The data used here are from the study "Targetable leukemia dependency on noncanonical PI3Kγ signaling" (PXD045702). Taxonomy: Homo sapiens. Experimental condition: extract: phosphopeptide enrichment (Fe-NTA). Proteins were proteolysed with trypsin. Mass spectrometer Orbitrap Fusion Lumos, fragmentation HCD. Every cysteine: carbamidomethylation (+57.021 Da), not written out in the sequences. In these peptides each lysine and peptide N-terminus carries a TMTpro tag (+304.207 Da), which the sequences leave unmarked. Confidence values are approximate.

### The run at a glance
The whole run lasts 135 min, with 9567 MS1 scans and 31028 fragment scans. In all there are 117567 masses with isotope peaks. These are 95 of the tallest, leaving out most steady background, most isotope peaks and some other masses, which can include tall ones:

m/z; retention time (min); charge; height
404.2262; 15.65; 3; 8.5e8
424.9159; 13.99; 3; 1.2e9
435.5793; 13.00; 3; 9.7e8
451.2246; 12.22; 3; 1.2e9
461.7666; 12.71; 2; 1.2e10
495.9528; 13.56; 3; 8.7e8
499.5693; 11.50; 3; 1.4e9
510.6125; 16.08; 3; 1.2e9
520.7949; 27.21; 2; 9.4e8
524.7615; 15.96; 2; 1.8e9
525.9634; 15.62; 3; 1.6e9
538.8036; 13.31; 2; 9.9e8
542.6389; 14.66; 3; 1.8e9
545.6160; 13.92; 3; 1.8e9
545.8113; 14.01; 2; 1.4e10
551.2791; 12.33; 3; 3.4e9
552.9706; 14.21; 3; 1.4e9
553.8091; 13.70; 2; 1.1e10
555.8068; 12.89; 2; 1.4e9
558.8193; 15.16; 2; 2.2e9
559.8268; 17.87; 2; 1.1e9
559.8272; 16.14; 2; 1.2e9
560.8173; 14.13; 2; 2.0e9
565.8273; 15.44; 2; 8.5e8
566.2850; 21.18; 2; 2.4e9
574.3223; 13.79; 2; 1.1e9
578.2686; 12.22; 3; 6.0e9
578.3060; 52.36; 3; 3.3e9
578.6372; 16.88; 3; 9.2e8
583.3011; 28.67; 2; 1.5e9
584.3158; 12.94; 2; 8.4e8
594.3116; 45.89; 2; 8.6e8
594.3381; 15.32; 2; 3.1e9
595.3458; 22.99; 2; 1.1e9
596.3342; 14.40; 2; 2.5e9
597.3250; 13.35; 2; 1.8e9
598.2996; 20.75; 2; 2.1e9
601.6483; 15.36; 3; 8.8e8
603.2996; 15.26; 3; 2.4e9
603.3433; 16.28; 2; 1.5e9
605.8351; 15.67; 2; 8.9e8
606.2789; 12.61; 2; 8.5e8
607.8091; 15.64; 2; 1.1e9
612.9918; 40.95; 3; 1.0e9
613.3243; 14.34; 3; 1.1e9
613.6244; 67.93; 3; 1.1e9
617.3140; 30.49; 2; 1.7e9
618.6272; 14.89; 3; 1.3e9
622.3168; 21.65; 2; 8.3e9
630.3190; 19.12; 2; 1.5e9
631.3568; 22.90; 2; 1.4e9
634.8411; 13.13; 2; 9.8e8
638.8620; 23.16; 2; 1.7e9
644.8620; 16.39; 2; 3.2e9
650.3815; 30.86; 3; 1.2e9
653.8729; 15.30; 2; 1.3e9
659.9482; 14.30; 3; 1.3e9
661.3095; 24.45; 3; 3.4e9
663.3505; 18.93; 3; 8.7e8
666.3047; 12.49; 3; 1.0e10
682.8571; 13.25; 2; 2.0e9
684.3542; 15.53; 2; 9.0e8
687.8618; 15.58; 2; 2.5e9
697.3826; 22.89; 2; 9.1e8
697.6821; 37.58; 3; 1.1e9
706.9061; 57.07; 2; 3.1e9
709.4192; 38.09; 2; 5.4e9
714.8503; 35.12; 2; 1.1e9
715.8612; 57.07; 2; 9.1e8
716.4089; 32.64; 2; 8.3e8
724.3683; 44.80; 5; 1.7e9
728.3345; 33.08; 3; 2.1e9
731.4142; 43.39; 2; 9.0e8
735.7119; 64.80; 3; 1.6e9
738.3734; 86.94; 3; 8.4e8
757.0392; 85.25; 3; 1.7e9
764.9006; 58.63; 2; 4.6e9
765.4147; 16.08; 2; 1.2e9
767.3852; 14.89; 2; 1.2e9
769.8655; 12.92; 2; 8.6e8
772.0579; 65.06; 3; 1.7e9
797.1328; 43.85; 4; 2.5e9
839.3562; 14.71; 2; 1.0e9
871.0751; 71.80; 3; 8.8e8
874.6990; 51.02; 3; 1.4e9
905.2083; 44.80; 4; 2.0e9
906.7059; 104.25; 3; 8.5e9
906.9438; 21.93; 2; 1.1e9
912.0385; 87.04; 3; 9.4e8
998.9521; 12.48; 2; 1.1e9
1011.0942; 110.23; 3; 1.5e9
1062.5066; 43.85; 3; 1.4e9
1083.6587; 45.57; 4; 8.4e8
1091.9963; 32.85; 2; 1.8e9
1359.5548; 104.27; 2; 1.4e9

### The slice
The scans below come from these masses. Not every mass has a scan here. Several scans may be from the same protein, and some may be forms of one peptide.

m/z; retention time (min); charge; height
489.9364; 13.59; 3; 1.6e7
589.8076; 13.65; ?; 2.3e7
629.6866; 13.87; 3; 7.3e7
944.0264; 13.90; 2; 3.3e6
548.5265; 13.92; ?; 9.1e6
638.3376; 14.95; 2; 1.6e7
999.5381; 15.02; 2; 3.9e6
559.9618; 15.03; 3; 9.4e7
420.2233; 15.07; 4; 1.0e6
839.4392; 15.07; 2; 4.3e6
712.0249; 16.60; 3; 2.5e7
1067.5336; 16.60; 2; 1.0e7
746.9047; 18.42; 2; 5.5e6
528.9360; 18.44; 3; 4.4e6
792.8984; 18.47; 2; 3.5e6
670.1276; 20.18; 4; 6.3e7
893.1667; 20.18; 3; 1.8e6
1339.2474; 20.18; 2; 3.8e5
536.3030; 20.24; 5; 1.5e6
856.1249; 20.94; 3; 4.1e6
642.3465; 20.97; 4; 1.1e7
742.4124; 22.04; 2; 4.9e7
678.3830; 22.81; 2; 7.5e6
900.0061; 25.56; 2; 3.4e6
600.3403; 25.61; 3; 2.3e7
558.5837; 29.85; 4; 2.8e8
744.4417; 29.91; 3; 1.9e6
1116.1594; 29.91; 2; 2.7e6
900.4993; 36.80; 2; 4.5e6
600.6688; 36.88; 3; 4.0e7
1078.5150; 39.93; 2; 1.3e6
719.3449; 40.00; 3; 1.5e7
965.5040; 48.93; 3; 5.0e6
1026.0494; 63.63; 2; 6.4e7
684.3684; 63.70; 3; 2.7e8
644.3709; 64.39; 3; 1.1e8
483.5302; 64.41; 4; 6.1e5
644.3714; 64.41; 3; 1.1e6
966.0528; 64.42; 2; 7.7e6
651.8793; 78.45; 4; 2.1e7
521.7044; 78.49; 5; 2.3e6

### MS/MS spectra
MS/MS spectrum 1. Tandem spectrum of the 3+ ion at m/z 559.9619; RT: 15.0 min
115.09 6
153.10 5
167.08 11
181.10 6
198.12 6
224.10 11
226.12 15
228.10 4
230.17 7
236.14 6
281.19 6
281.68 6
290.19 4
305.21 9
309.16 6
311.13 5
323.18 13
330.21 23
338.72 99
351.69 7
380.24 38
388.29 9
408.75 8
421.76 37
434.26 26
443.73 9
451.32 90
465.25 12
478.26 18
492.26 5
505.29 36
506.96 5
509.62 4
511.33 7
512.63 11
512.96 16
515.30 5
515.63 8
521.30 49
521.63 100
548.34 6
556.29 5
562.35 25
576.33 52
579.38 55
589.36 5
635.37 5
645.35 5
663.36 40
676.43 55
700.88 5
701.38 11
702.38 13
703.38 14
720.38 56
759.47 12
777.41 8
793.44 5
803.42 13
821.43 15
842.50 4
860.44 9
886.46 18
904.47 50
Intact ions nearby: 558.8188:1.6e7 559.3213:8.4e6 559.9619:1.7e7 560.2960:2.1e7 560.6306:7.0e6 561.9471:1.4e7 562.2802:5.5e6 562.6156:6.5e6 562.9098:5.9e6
Interpretation: EAASGTT(ph)PQK (0.99)
Fragment ions: 451.32 [y1]; 579.38 [y2]; 290.19 [y2 2+]; 676.43 [y3]; 338.72 [y3 2+]; 434.26 [b1]; 505.29 [b2]; 576.33 [b3]; 663.36 [b4]; 720.38 [b5]; 821.43 [b6]; 562.35 [y2-NH3]; 281.68 [y2-NH3 2+]; 330.21 [y3-NH3 2+]; 759.47 [y4-H3PO4]; 380.24 [y4-H3PO4 2+]; 645.35 [b4-H2O]; 702.38 [b5-H2O]; 803.42 [b6-H2O]; 904.47 [b7-H3PO4]; 548.34 [a3]; 635.37 [a4]; 793.44 [a6]; 198.12 [int PQ-CO]; 226.12 [int PQ]; 305.21 [tag ion]

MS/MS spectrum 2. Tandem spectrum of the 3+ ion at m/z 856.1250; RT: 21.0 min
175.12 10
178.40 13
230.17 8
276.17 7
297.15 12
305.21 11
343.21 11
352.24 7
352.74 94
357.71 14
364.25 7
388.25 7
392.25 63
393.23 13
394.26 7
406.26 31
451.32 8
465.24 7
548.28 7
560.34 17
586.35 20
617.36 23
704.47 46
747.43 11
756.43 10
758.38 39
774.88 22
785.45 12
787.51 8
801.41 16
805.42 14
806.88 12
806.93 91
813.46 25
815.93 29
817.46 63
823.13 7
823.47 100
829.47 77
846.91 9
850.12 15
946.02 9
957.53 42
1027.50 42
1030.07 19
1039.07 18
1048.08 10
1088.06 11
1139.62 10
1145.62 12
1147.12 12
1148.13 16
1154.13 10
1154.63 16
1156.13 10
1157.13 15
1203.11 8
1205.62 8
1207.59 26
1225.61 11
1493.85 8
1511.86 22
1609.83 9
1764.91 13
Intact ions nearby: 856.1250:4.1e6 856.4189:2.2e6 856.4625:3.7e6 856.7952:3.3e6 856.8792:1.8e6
Interpretation: SPAGPAATPAQAQAAST(ph)PRK (0.90)
Fragment ions: 451.32 [y1]; 704.47 [y3]; 352.74 [y3 2+]; 1609.83 [y12]; 805.42 [y12 2+]; 1088.06 [y19 2+]; 392.25 [b1]; 560.34 [b3]; 617.36 [b4]; 785.45 [b6]; 957.53 [b8]; 787.51 [y4-H3PO4]; 394.26 [y4-H3PO4 2+]; 1511.86 [y12-H3PO4]; 756.43 [y12-H3PO4 2+]; 1039.07 [y19-H3PO4 2+]; 1764.91 [b17-H3PO4]; 364.25 [a1]; 823.47 [parent-H3PO4 3+]; 850.12 [parent-H2O 3+]; 297.15 [int PAQ]; 465.24 [int PAGPAA]; 305.21 [tag ion]

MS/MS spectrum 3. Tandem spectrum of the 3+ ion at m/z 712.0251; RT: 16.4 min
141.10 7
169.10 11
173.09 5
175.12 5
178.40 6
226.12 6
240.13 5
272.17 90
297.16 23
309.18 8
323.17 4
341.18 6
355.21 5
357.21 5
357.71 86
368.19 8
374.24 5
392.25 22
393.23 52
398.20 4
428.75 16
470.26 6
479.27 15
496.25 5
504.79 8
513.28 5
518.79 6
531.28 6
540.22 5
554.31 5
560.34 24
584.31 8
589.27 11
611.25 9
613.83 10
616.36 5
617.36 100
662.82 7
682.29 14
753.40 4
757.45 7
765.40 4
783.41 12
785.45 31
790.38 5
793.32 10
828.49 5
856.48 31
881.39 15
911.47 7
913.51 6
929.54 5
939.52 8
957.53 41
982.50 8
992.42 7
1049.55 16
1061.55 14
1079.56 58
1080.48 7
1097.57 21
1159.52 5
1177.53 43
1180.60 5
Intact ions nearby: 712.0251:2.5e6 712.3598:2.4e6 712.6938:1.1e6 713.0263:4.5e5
Compared with scan 2, this peptide measures about 432.30 Da lighter. The peaks in common include scan 2's b1, b3, b4, b6 and b8. Moved by the same mass, divided by the ion's charge: that scan's y3 to 272.17 (y2 here), y12 to 1177.53 (y11 here), y12 2+ to 589.27 (y11 2+ here).
Interpretation: SPAGPAATPAQAQAAST(ph)PR (0.95)
Fragment ions: 175.12 [y1]; 272.17 [y2]; 540.22 [y4]; 611.25 [y5]; 682.29 [y6]; 881.39 [y8]; 1080.48 [y10]; 1177.53 [y11]; 589.27 [y11 2+]; 392.25 [b1]; 560.34 [b3]; 617.36 [b4]; 785.45 [b6]; 856.48 [b7]; 957.53 [b8]; 355.21 [y3-H3PO4]; 513.28 [y5-H3PO4]; 584.31 [y6-H3PO4]; 793.32 [y7-NH3]; 783.41 [y8-H3PO4]; 911.47 [y9-H3PO4]; 992.42 [y9-NH3]; 982.50 [y10-H3PO4]; 1079.56 [y11-H3PO4]; 1159.52 [y11-H2O]; 1180.60 [y12-H3PO4]; 939.52 [b8-H2O]; 757.45 [a6]; 828.49 [a7]; 929.54 [a8]; 141.10 [int PA-CO]; 169.10 [int PA]; 173.09 [int AT]; 226.12 [int PAG]; 240.13 [int PAA]; 297.16 [int PAQ]; 323.17 [int PAGP]; 341.18 [int PAAT]; 368.19 [int PAQA]; 398.20 [int TPAQ]; 496.25 [int PAQAQ]

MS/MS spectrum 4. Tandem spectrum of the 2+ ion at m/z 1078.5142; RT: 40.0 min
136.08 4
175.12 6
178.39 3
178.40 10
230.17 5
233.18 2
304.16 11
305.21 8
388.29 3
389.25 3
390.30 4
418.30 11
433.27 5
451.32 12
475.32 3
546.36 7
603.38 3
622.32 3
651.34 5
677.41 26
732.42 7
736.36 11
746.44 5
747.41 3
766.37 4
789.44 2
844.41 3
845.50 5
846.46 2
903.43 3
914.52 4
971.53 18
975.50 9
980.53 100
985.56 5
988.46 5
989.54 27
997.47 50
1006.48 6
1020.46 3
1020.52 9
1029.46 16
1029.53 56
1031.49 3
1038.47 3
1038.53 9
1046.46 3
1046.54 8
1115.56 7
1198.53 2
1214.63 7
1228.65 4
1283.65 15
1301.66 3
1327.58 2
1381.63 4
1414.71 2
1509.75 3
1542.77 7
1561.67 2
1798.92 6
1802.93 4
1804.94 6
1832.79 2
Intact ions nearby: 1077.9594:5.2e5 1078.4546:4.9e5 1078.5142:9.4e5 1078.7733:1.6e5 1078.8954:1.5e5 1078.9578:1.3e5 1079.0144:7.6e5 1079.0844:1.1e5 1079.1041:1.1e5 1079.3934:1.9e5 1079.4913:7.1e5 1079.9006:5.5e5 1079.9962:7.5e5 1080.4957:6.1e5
Interpretation: LGAGEGGEAS(ph)VS(ph)PEK (0.99)
Fragment ions: 451.32 [y1]; 677.41 [y3]; 844.41 [y4]; 418.30 [b1]; 475.32 [b2]; 546.36 [b3]; 603.38 [b4]; 732.42 [b5]; 789.44 [b6]; 846.46 [b7]; 975.50 [b8]; 1046.54 [b9]; 746.44 [y4-H3PO4]; 845.50 [y5-H3PO4]; 1115.56 [b10-H3PO4]; 1214.63 [b11-H3PO4]; 1381.63 [b12-H3PO4]; 390.30 [a1]; 1029.53 [parent-H3PO4 2+]; 305.21 [tag ion]

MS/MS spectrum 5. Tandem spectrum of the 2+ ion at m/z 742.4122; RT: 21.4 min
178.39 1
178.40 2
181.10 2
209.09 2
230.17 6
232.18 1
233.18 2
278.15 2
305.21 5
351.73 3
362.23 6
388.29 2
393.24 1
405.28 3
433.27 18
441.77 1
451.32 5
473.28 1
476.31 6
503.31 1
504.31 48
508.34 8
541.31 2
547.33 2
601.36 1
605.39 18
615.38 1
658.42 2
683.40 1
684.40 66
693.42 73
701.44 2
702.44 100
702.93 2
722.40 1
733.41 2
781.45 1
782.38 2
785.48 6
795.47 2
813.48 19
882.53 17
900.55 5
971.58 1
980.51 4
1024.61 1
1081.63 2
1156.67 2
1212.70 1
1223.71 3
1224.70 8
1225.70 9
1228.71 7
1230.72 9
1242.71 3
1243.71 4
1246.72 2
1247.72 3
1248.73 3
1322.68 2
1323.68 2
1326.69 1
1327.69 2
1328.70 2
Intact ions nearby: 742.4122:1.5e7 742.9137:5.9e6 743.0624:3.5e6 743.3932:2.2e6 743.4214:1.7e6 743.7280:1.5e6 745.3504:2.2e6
Interpretation: GAAPT(ph)PPGK (0.99)
Fragment ions: 451.32 [y1]; 508.34 [y2]; 605.39 [y3]; 702.44 [y4]; 351.73 [y4 2+]; 980.51 [y6]; 362.23 [b1]; 433.27 [b2]; 504.31 [b3]; 601.36 [b4]; 782.38 [b5]; 785.48 [y5-H3PO4]; 393.24 [y5-H3PO4 2+]; 882.53 [y6-H3PO4]; 441.77 [y6-H3PO4 2+]; 1024.61 [y8-H3PO4]; 684.40 [b5-H3PO4]; 781.45 [b6-H3PO4]; 405.28 [a2]; 476.31 [a3]; 693.42 [parent-H3PO4 2+]; 733.41 [parent-H2O 2+]; 305.21 [tag ion]

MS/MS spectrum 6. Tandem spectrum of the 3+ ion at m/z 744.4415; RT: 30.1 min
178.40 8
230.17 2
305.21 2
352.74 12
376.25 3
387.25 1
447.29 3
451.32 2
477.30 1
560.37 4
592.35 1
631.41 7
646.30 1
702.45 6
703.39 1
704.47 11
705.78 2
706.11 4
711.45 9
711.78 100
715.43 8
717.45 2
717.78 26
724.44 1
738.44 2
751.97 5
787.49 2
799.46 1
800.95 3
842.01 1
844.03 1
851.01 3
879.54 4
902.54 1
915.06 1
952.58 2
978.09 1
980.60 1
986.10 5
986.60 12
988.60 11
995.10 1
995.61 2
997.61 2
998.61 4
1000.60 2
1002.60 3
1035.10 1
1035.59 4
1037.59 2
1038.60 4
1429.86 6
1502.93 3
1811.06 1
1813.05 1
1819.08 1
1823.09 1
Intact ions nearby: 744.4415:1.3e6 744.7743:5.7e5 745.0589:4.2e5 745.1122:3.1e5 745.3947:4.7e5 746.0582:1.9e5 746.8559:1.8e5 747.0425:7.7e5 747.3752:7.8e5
Interpretation: AALAPAKES(ph)PRK (0.99)
Fragment ions: 451.32 [y1]; 704.47 [y3]; 352.74 [y3 2+]; 800.95 [y8 2+]; 376.25 [b1]; 447.29 [b2]; 560.37 [b3]; 631.41 [b4]; 387.25 [y4-H3PO4 2+]; 902.54 [y5-H3PO4]; 1502.93 [y8-H3PO4]; 751.97 [y8-H3PO4 2+]; 787.49 [y9-H3PO4 2+]; 844.03 [y10-H3PO4 2+]; 879.54 [y11-H3PO4 2+]; 1429.86 [b9-H3PO4]; 715.43 [b9-H3PO4 2+]; 842.01 [b11-H3PO4 2+]; 711.78 [parent-H3PO4 3+]; 738.44 [parent-H2O 3+]; 305.21 [tag ion]

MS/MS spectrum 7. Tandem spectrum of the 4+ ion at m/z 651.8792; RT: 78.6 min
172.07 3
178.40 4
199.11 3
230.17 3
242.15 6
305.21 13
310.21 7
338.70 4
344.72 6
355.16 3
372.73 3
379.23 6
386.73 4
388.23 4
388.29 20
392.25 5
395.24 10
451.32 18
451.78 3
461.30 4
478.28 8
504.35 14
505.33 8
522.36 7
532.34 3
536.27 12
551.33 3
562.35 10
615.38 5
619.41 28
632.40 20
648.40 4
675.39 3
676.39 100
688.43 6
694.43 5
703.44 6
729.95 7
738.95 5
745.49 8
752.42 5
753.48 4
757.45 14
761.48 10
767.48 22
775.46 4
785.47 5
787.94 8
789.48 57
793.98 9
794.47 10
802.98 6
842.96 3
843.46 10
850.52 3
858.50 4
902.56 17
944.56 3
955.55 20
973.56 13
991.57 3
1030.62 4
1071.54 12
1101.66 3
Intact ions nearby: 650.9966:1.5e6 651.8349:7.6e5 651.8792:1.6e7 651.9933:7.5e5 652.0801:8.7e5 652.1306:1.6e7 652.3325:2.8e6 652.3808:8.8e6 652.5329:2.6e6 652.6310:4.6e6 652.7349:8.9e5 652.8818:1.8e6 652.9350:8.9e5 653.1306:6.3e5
Interpretation: SLGNILQAKPTSS(ph)PAK (0.98)
Fragment ions: 451.32 [y1]; 522.36 [y2]; 619.41 [y3]; 310.21 [y3 2+]; 1071.54 [y7]; 536.27 [y7 2+]; 752.42 [y8 2+]; 787.94 [y9 2+]; 392.25 [b1]; 505.33 [b2]; 562.35 [b3]; 676.39 [b4]; 789.48 [b5]; 902.56 [b6]; 1030.62 [b7]; 1101.66 [b8]; 767.48 [b9 2+]; 504.35 [y2-H2O]; 688.43 [y4-H3PO4]; 344.72 [y4-H3PO4 2+]; 775.46 [y5-H3PO4]; 388.23 [y5-H3PO4 2+]; 973.56 [y7-H3PO4]; 703.44 [y8-H3PO4 2+]; 738.95 [y9-H3PO4 2+]; 802.98 [y10-H3PO4 2+]; 842.96 [y10-H2O 2+]; 843.46 [y10-NH3 2+]; 944.56 [b13-H3PO4 2+]; 648.40 [a4]; 761.48 [a5]; 172.07 [int GN]; 199.11 [int PT]; 242.15 [int LQ]; 632.40 [int QAK]; 745.49 [int LQAK]; 305.21 [tag ion]

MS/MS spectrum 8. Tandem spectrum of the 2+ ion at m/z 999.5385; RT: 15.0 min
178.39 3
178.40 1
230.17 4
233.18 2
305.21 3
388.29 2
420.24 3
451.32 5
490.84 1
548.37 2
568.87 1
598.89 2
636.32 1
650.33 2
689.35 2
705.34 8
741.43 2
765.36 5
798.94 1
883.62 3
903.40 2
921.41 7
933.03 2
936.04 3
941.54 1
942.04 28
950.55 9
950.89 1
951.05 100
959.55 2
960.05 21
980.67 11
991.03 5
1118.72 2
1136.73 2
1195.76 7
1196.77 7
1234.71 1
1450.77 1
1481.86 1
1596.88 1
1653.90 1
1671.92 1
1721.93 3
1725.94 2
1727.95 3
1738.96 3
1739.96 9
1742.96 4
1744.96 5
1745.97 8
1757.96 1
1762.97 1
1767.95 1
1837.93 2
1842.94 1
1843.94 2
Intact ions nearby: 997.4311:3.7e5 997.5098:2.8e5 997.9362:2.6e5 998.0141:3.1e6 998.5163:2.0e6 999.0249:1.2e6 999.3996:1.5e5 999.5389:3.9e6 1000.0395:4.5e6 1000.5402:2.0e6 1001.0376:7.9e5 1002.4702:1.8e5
Interpretation: DSES(ph)PSQKK (0.90)
Fragment ions: 451.32 [y1]; 883.62 [y2]; 1195.76 [y5]; 420.24 [b1]; 636.32 [b3]; 705.34 [b4-H3PO4]; 950.55 [parent-H3PO4 2+]; 991.03 [parent-NH3 2+]; 305.21 [tag ion]; 1196.77 [y5 isotope]

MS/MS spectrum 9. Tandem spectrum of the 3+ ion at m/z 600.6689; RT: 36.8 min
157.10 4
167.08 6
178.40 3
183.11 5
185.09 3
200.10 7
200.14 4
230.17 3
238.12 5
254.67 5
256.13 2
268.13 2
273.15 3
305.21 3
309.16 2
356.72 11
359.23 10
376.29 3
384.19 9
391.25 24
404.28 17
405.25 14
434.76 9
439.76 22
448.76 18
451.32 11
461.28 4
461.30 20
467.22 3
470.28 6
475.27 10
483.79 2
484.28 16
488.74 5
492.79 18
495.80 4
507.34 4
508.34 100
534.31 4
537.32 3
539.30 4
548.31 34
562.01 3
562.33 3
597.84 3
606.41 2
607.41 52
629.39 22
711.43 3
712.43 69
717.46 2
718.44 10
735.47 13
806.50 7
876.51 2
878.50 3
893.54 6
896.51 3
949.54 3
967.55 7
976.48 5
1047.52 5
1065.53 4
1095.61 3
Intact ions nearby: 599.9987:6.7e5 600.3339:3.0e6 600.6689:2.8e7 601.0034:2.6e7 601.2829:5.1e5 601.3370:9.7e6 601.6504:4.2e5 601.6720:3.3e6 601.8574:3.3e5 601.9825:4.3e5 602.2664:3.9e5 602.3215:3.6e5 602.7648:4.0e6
Interpretation: VGPAT(ph)PSAQVGK (0.99)
Fragment ions: 451.32 [y1]; 508.34 [y2]; 254.67 [y2 2+]; 607.41 [y3]; 735.47 [y4]; 806.50 [y5]; 893.54 [y6]; 495.80 [y7 2+]; 404.28 [b1]; 461.30 [b2]; 629.39 [b4]; 1065.53 [b8]; 717.46 [y4-H2O]; 718.44 [y4-NH3]; 876.51 [y6-NH3]; 537.32 [y8-H3PO4 2+]; 712.43 [b5-H3PO4]; 896.51 [b7-H3PO4]; 976.48 [b7-H2O]; 967.55 [b8-H3PO4]; 1047.52 [b8-H2O]; 1095.61 [b9-H3PO4]; 376.29 [a1]; 157.10 [int VG]; 167.08 [int PS-H2O]; 185.09 [int PS]; 200.10 [int AQ]; 238.12 [int PSA-H2O]; 256.13 [int PSA]; 384.19 [int PSAQ]; 305.21 [tag ion]

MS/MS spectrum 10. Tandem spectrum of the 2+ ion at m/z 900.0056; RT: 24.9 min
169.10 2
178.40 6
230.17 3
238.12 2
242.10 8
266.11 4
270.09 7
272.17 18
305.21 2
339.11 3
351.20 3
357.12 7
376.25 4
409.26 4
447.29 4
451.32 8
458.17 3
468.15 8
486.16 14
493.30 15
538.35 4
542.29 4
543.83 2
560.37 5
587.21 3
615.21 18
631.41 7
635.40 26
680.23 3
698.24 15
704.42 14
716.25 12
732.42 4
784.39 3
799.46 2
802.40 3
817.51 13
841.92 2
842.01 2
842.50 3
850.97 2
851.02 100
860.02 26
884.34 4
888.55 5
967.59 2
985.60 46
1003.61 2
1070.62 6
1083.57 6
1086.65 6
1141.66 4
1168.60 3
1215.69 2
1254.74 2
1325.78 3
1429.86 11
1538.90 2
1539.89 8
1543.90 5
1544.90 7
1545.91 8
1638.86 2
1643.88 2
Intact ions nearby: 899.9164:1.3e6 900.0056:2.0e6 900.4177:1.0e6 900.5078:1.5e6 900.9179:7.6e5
Against scan 6, this peptide measures about 432.31 Da lighter. The peaks in common include scan 6's b1, b2, b3 and b4. Moved by the same mass: that scan's y3 to 272.17 (y2 here).
Interpretation: AALAPAKES(ph)PR (0.99)
Fragment ions: 272.17 [y2]; 1168.60 [y7]; 376.25 [b1]; 447.29 [b2]; 560.37 [b3]; 631.41 [b4]; 1070.62 [y7-H3PO4]; 1141.66 [y8-H3PO4]; 1254.74 [y9-H3PO4]; 1325.78 [y10-H3PO4]; 1429.86 [b9-H3PO4]; 851.02 [parent-H3PO4 2+]; 305.21 [tag ion]

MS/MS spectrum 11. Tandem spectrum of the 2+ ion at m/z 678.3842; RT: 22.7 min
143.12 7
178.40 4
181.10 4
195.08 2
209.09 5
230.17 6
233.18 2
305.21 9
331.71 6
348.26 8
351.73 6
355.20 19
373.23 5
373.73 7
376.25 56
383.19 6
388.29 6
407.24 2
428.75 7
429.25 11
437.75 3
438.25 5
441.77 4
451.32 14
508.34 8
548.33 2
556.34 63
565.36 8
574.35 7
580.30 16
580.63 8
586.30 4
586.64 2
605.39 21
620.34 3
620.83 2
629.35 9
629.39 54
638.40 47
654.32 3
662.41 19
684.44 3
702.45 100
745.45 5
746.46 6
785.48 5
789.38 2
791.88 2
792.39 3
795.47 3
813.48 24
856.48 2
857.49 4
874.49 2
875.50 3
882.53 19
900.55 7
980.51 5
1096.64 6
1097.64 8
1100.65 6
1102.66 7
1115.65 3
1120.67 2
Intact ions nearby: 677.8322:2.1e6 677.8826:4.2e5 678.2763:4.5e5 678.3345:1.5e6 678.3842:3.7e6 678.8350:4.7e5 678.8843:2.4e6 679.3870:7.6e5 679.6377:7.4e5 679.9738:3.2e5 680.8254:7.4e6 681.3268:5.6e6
Compared with scan 5, this peptide measures about 128.06 Da lighter. The peaks in common include that scan's y1, y2, y3, y4, y4 2+ and y6. Shifted by that mass: that scan's b3 to 376.25 (b1 here), b5 to 654.32 (b3 here).
Interpretation: APT(ph)PPGK (0.99)
Fragment ions: 451.32 [y1]; 508.34 [y2]; 605.39 [y3]; 702.45 [y4]; 351.73 [y4 2+]; 980.51 [y6]; 376.25 [b1]; 654.32 [b3]; 684.44 [y4-H2O]; 785.48 [y5-H3PO4]; 882.53 [y6-H3PO4]; 441.77 [y6-H3PO4 2+]; 556.34 [b3-H3PO4]; 348.26 [a1]; 629.39 [parent-H3PO4 2+]; 305.21 [tag ion]

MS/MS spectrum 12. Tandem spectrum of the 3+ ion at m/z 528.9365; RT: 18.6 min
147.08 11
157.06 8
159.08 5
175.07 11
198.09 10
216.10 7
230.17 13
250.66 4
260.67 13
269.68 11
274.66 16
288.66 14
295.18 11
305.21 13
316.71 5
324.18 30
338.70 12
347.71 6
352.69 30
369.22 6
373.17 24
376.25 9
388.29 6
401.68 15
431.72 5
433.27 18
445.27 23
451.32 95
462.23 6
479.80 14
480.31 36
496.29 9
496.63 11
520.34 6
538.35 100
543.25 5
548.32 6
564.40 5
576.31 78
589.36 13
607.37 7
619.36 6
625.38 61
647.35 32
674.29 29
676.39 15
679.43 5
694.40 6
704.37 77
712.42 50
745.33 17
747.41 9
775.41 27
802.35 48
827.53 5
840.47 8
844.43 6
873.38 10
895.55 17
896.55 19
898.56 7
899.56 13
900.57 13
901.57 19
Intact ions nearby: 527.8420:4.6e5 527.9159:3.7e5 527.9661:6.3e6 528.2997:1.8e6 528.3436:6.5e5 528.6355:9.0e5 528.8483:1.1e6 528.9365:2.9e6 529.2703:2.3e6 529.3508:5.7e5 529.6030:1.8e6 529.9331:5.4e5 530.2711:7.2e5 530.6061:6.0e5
Interpretation: AS(ph)MAGASSSK (0.99)
Fragment ions: 451.32 [y1]; 538.35 [y2]; 269.68 [y2 2+]; 625.38 [y3]; 712.42 [y4]; 840.47 [y6]; 376.25 [b1]; 543.25 [b2]; 674.29 [b3]; 745.33 [b4]; 802.35 [b5]; 873.38 [b6]; 520.34 [y2-H2O]; 260.67 [y2-H2O 2+]; 607.37 [y3-H2O]; 694.40 [y4-H2O]; 347.71 [y4-H2O 2+]; 445.27 [b2-H3PO4]; 576.31 [b3-H3PO4]; 647.35 [b4-H3PO4]; 704.37 [b5-H3PO4]; 775.41 [b6-H3PO4]; 147.08 [int SS-CO]; 157.06 [int SS-H2O]; 159.08 [int AS]; 175.07 [int SS]; 198.09 [int GAS-H2O]; 216.10 [int GAS]; 305.21 [tag ion]

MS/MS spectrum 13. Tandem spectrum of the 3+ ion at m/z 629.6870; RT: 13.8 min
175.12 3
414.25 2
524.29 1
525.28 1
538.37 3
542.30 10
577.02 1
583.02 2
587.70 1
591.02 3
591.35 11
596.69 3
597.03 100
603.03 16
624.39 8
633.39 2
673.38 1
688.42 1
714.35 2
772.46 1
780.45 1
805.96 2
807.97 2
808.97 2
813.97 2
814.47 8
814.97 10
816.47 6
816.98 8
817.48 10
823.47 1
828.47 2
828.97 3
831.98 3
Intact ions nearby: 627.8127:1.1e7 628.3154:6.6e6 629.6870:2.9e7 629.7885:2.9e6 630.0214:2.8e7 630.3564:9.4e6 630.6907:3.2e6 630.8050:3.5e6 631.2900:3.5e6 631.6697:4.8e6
Interpretation: RKLS(ph)GDQPAAR (0.99)
Fragment ions: 175.12 [y1]; 414.25 [y4]; 542.30 [y5]; 714.35 [y7]; 673.38 [b6 2+]; 525.28 [y5-NH3]; 538.37 [b4-H3PO4 2+]; 624.39 [b6-H3PO4 2+]; 688.42 [b7-H3PO4 2+]; 772.46 [b9-H3PO4 2+]; 597.03 [parent-H3PO4 3+]

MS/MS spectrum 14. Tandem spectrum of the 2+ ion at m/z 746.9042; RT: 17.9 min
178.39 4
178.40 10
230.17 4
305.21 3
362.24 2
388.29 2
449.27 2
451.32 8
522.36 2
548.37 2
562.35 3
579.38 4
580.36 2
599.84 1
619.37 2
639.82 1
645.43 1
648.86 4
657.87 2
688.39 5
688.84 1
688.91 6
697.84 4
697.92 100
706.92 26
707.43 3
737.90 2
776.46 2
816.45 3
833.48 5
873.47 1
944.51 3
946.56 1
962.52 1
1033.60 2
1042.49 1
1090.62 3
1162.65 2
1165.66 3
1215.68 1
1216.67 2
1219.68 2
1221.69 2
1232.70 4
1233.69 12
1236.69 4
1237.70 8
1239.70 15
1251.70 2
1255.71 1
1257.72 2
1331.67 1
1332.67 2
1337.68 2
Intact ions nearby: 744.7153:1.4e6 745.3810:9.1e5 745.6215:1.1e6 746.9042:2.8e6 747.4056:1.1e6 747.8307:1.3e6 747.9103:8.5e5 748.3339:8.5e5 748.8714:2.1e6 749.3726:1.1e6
Interpretation: GSLGS(ph)QGAK (0.99)
Fragment ions: 451.32 [y1]; 522.36 [y2]; 579.38 [y3]; 707.43 [y4]; 362.24 [b1]; 449.27 [b2]; 562.35 [b3]; 619.37 [b4]; 1042.49 [b8]; 776.46 [y5-H3PO4]; 833.48 [y6-H3PO4]; 946.56 [y7-H3PO4]; 1033.60 [y8-H3PO4]; 688.39 [b5-H3PO4]; 816.45 [b6-H3PO4]; 873.47 [b7-H3PO4]; 944.51 [b8-H3PO4]; 697.92 [parent-H3PO4 2+]; 737.90 [parent-H2O 2+]; 305.21 [tag ion]

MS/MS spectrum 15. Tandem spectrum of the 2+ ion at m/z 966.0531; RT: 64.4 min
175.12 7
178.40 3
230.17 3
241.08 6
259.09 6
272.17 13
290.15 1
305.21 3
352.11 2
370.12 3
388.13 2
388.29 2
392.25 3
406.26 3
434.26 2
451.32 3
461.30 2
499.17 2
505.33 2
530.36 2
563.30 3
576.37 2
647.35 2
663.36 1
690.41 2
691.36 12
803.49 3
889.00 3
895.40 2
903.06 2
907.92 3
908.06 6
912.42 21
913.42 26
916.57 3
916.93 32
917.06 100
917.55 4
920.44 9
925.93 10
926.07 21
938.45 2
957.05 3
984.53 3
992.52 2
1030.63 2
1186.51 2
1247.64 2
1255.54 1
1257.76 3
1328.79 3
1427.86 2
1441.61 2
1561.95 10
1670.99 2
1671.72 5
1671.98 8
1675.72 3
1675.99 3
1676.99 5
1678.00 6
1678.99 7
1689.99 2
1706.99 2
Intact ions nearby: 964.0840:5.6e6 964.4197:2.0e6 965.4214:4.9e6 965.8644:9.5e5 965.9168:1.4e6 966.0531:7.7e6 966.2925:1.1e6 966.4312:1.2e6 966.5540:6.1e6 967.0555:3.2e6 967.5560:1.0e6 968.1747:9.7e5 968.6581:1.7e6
Interpretation: TVANLLSGKS(ph)PR (0.90); alternatively TVANLLS(ph)GKSPR (0.10)
Localization is not certain.
Fragment ions for the first candidate: 175.12 [y1]; 272.17 [y2]; 406.26 [b1]; 505.33 [b2]; 576.37 [b3]; 690.41 [b4]; 803.49 [b5]; 916.57 [b6]; 917.55 [y6-H3PO4]; 1030.63 [y7-H3PO4]; 1257.76 [y9-H3PO4]; 1328.79 [y10-H3PO4]; 1427.86 [y11-H3PO4]; 1561.95 [b10-H3PO4]; 917.06 [parent-H3PO4 2+]; 957.05 [parent-H2O 2+]; 305.21 [tag ion]

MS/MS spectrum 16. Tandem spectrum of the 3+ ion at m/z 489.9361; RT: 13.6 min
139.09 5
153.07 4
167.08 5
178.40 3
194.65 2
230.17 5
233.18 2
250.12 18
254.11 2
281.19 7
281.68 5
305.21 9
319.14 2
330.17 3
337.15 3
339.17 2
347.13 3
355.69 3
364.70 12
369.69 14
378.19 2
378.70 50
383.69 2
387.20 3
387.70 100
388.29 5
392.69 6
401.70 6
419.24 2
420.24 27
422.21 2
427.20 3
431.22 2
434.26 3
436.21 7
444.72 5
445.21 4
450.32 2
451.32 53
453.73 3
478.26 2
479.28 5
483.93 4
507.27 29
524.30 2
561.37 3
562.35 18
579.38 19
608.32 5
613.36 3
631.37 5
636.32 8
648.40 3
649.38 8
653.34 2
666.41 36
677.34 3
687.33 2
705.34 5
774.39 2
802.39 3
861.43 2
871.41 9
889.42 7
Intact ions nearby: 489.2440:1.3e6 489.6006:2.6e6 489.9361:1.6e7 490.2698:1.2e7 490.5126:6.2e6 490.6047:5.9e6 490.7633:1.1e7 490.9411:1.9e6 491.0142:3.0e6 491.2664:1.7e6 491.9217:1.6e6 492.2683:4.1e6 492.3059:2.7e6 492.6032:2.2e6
Relative to scan 8, the neutral mass is about 530.28 Da lighter. Shared peaks include that scan's b1, b3 and y1.
Interpretation: DSES(-h2o)PSQK (0.90)
Fragment ions: 451.32 [y1]; 579.38 [y2]; 666.41 [y3]; 420.24 [b1]; 507.27 [b2]; 636.32 [b3]; 705.34 [b4]; 802.39 [b5]; 889.42 [b6]; 561.37 [y2-H2O]; 562.35 [y2-NH3]; 281.68 [y2-NH3 2+]; 648.40 [y3-H2O]; 649.38 [y3-NH3]; 687.33 [b4-H2O]; 871.41 [b6-H2O]; 479.28 [a2]; 608.32 [a3]; 677.34 [a4]; 774.39 [a5]; 861.43 [a6]; 483.93 [parent-H2O 3+]; 139.09 [int S(-h2o)P-CO]; 167.08 [int S(-h2o)P]; 254.11 [int S(-h2o)PS]; 305.21 [tag ion]

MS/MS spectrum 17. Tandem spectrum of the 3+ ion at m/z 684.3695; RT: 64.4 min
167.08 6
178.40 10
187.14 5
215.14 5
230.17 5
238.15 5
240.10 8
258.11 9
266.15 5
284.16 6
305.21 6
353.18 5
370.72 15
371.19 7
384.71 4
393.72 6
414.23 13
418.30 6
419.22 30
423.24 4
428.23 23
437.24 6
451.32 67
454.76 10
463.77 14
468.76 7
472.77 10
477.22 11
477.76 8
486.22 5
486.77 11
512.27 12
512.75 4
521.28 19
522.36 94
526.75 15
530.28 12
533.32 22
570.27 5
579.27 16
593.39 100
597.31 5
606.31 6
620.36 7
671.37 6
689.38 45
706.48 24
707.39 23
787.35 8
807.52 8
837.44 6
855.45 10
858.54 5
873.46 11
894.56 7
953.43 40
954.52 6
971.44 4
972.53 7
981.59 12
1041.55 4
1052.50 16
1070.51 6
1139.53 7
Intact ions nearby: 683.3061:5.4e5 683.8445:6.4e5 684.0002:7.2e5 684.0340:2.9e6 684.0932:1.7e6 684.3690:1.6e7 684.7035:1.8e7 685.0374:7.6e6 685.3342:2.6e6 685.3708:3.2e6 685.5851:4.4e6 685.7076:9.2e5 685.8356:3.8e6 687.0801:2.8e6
Interpretation: LDSS(ph)PSVSSTLAAK (0.95)
Fragment ions: 451.32 [y1]; 522.36 [y2]; 593.39 [y3]; 706.48 [y4]; 807.52 [y5]; 894.56 [y6]; 981.59 [y7]; 418.30 [b1]; 533.32 [b2]; 620.36 [b3]; 787.35 [b4]; 971.44 [b6]; 1070.51 [b7]; 689.38 [b4-H3PO4]; 873.46 [b6-H3PO4]; 953.43 [b6-H2O]; 972.53 [b7-H3PO4]; 1052.50 [b7-H2O]; 1139.53 [b8-H2O]; 187.14 [int TL-CO]; 215.14 [int TL]; 266.15 [int PSV-H2O]; 284.16 [int PSV]; 371.19 [int PSVS]; 305.21 [tag ion]

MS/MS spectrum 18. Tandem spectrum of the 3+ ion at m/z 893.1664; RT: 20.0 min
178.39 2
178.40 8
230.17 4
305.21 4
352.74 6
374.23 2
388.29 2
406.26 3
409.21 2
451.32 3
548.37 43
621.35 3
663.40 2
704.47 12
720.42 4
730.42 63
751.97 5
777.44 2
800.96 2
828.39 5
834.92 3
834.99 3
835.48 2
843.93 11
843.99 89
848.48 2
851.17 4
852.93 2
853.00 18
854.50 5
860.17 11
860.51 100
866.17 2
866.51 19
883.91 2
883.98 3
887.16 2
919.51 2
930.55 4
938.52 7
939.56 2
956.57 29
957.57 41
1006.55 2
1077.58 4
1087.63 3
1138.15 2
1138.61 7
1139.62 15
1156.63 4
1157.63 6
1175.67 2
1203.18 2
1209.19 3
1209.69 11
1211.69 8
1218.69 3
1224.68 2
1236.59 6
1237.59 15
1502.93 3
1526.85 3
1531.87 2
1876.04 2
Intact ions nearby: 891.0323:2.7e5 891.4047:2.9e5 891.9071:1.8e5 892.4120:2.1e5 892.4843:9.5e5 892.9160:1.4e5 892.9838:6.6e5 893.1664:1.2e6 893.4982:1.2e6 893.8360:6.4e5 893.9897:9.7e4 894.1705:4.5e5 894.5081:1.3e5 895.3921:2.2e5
Interpretation: TSQVGAASAPAKES(ph)PRK (0.99)
Fragment ions: 451.32 [y1]; 704.47 [y3]; 352.74 [y3 2+]; 800.96 [y8 2+]; 406.26 [b1]; 621.35 [b3]; 720.42 [b4]; 777.44 [b5]; 848.48 [b6]; 919.51 [b7]; 1006.55 [b8]; 1077.58 [b9]; 1502.93 [y8-H3PO4]; 751.97 [y8-H3PO4 2+]; 930.55 [y13-H3PO4 2+]; 1087.63 [y16-H3PO4 2+]; 1156.63 [b10-H2O]; 1876.04 [b14-H3PO4]; 938.52 [b14-H3PO4 2+]; 860.51 [parent-H3PO4 3+]; 887.16 [parent-H2O 3+]; 305.21 [tag ion]

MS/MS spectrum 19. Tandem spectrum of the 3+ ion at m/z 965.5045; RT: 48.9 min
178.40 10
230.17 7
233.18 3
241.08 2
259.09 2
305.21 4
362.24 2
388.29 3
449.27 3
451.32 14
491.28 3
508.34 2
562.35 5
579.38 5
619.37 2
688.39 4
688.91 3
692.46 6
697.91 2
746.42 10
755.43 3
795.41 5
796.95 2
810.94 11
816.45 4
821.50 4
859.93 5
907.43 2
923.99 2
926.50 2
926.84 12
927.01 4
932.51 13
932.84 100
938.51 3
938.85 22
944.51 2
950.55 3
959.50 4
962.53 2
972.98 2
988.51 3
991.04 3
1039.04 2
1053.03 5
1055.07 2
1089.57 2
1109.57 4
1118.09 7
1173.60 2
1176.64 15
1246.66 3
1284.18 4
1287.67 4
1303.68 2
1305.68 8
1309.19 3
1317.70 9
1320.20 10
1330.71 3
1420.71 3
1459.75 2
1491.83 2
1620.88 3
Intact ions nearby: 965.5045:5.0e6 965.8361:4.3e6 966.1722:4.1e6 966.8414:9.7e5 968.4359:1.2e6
Against scan 14, this peptide measures about 1401.70 Da heavier. The peaks in common include scan 14's b1, b2, b3, b4 and y1.
Interpretation: GSLGS(ph)QGAKDEPEEELQK (0.99)
Fragment ions: 451.32 [y1]; 579.38 [y2]; 692.46 [y3]; 821.50 [y4]; 950.55 [y5]; 1176.64 [y7]; 1305.68 [y8]; 1420.71 [y9]; 927.01 [y10 2+]; 962.53 [y11 2+]; 991.04 [y12 2+]; 1055.07 [y13 2+]; 362.24 [b1]; 449.27 [b2]; 562.35 [b3]; 619.37 [b4]; 795.41 [b10 2+]; 859.93 [b11 2+]; 972.98 [b13 2+]; 1287.67 [y8-H2O]; 1089.57 [y14-H3PO4 2+]; 1118.09 [y15-H3PO4 2+]; 688.39 [b5-H3PO4]; 816.45 [b6-H3PO4]; 944.51 [b8-H3PO4]; 688.91 [b9-H3PO4 2+]; 1491.83 [b10-H3PO4]; 746.42 [b10-H3PO4 2+]; 1620.88 [b11-H3PO4]; 810.94 [b11-H3PO4 2+]; 923.99 [b13-H3PO4 2+]; 988.51 [b14-H3PO4 2+]; 1053.03 [b15-H3PO4 2+]; 1109.57 [b16-H3PO4 2+]; 1173.60 [b17-H3PO4 2+]; 932.84 [parent-H3PO4 3+]; 959.50 [parent-H2O 3+]; 241.08 [int EE-H2O]; 259.09 [int EE]; 305.21 [tag ion]

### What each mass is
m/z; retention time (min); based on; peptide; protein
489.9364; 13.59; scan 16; DSES(-h2o)PSQK; TCOF1
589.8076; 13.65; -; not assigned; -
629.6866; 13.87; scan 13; RKLS(ph)GDQPAAR; TCOF1
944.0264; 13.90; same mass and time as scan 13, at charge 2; RKLS(ph)GDQPAAR; TCOF1
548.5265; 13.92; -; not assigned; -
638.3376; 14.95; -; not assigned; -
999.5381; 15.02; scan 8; DSES(ph)PSQKK; TCOF1
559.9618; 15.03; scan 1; EAASGTT(ph)PQK; TCOF1
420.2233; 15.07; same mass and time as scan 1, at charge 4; EAASGTT(ph)PQK; TCOF1
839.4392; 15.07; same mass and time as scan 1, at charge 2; EAASGTT(ph)PQK; TCOF1
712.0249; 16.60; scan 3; SPAGPAATPAQAQAAST(ph)PR; TCOF1
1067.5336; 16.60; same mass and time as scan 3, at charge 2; SPAGPAATPAQAQAAST(ph)PR; TCOF1
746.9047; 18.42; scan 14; GSLGS(ph)QGAK; TCOF1
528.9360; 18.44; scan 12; AS(ph)MAGASSSK; TCOF1
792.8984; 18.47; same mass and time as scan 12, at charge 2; AS(ph)MAGASSSK; TCOF1
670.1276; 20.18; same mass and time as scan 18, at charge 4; TSQVGAASAPAKES(ph)PRK; TCOF1
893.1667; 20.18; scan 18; TSQVGAASAPAKES(ph)PRK; TCOF1
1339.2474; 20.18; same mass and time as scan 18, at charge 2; TSQVGAASAPAKES(ph)PRK; TCOF1
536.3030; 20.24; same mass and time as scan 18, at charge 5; TSQVGAASAPAKES(ph)PRK; TCOF1
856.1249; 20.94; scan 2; SPAGPAATPAQAQAAST(ph)PRK; TCOF1
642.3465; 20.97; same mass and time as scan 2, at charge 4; SPAGPAATPAQAQAAST(ph)PRK; TCOF1
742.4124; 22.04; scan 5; GAAPT(ph)PPGK; TCOF1
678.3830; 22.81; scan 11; APT(ph)PPGK; TCOF1 (or a close relative)
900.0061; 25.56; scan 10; AALAPAKES(ph)PR; TCOF1
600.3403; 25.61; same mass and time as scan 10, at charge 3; AALAPAKES(ph)PR; TCOF1
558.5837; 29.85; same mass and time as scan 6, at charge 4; AALAPAKES(ph)PRK; TCOF1
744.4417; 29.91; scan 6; AALAPAKES(ph)PRK; TCOF1
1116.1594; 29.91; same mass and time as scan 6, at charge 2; AALAPAKES(ph)PRK; TCOF1
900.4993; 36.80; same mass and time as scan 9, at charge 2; VGPAT(ph)PSAQVGK; TCOF1
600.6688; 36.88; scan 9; VGPAT(ph)PSAQVGK; TCOF1
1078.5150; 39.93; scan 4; LGAGEGGEAS(ph)VS(ph)PEK; TCOF1
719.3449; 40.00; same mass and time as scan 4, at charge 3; LGAGEGGEAS(ph)VS(ph)PEK; TCOF1
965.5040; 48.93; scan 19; GSLGS(ph)QGAKDEPEEELQK; TCOF1
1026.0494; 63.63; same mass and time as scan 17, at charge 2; LDSS(ph)PSVSSTLAAK; TCOF1
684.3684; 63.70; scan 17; LDSS(ph)PSVSSTLAAK; TCOF1
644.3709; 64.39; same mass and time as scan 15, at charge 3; TVANLLSGKS(ph)PR (site uncertain); TCOF1
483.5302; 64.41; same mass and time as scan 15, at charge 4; TVANLLSGKS(ph)PR (site uncertain); TCOF1
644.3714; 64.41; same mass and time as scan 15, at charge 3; TVANLLSGKS(ph)PR (site uncertain); TCOF1
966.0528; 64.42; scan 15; TVANLLSGKS(ph)PR (site uncertain); TCOF1
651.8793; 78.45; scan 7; SLGNILQAKPTSS(ph)PAK; TCOF1
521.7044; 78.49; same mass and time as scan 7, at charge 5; SLGNILQAKPTSS(ph)PAK; TCOF1

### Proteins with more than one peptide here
- Scans 1, 2, 3, 4, 5, 6, 7, 8, 9, 10, 11, 12, 13, 14, 15, 16, 17, 18 and 19: 19 peptides of Treacle protein (TCOF1, Q13428). These scans cover residues 147-158, 368-384, 529-540, 571-586, 898-918, 967-986, 1035-1044, 1225-1238, 1264-1273, 1347-1357, 1367-1381, 1406-1423 and 1468-1476 of its 1488 residues. 1 of the peptides could also come from a close relative.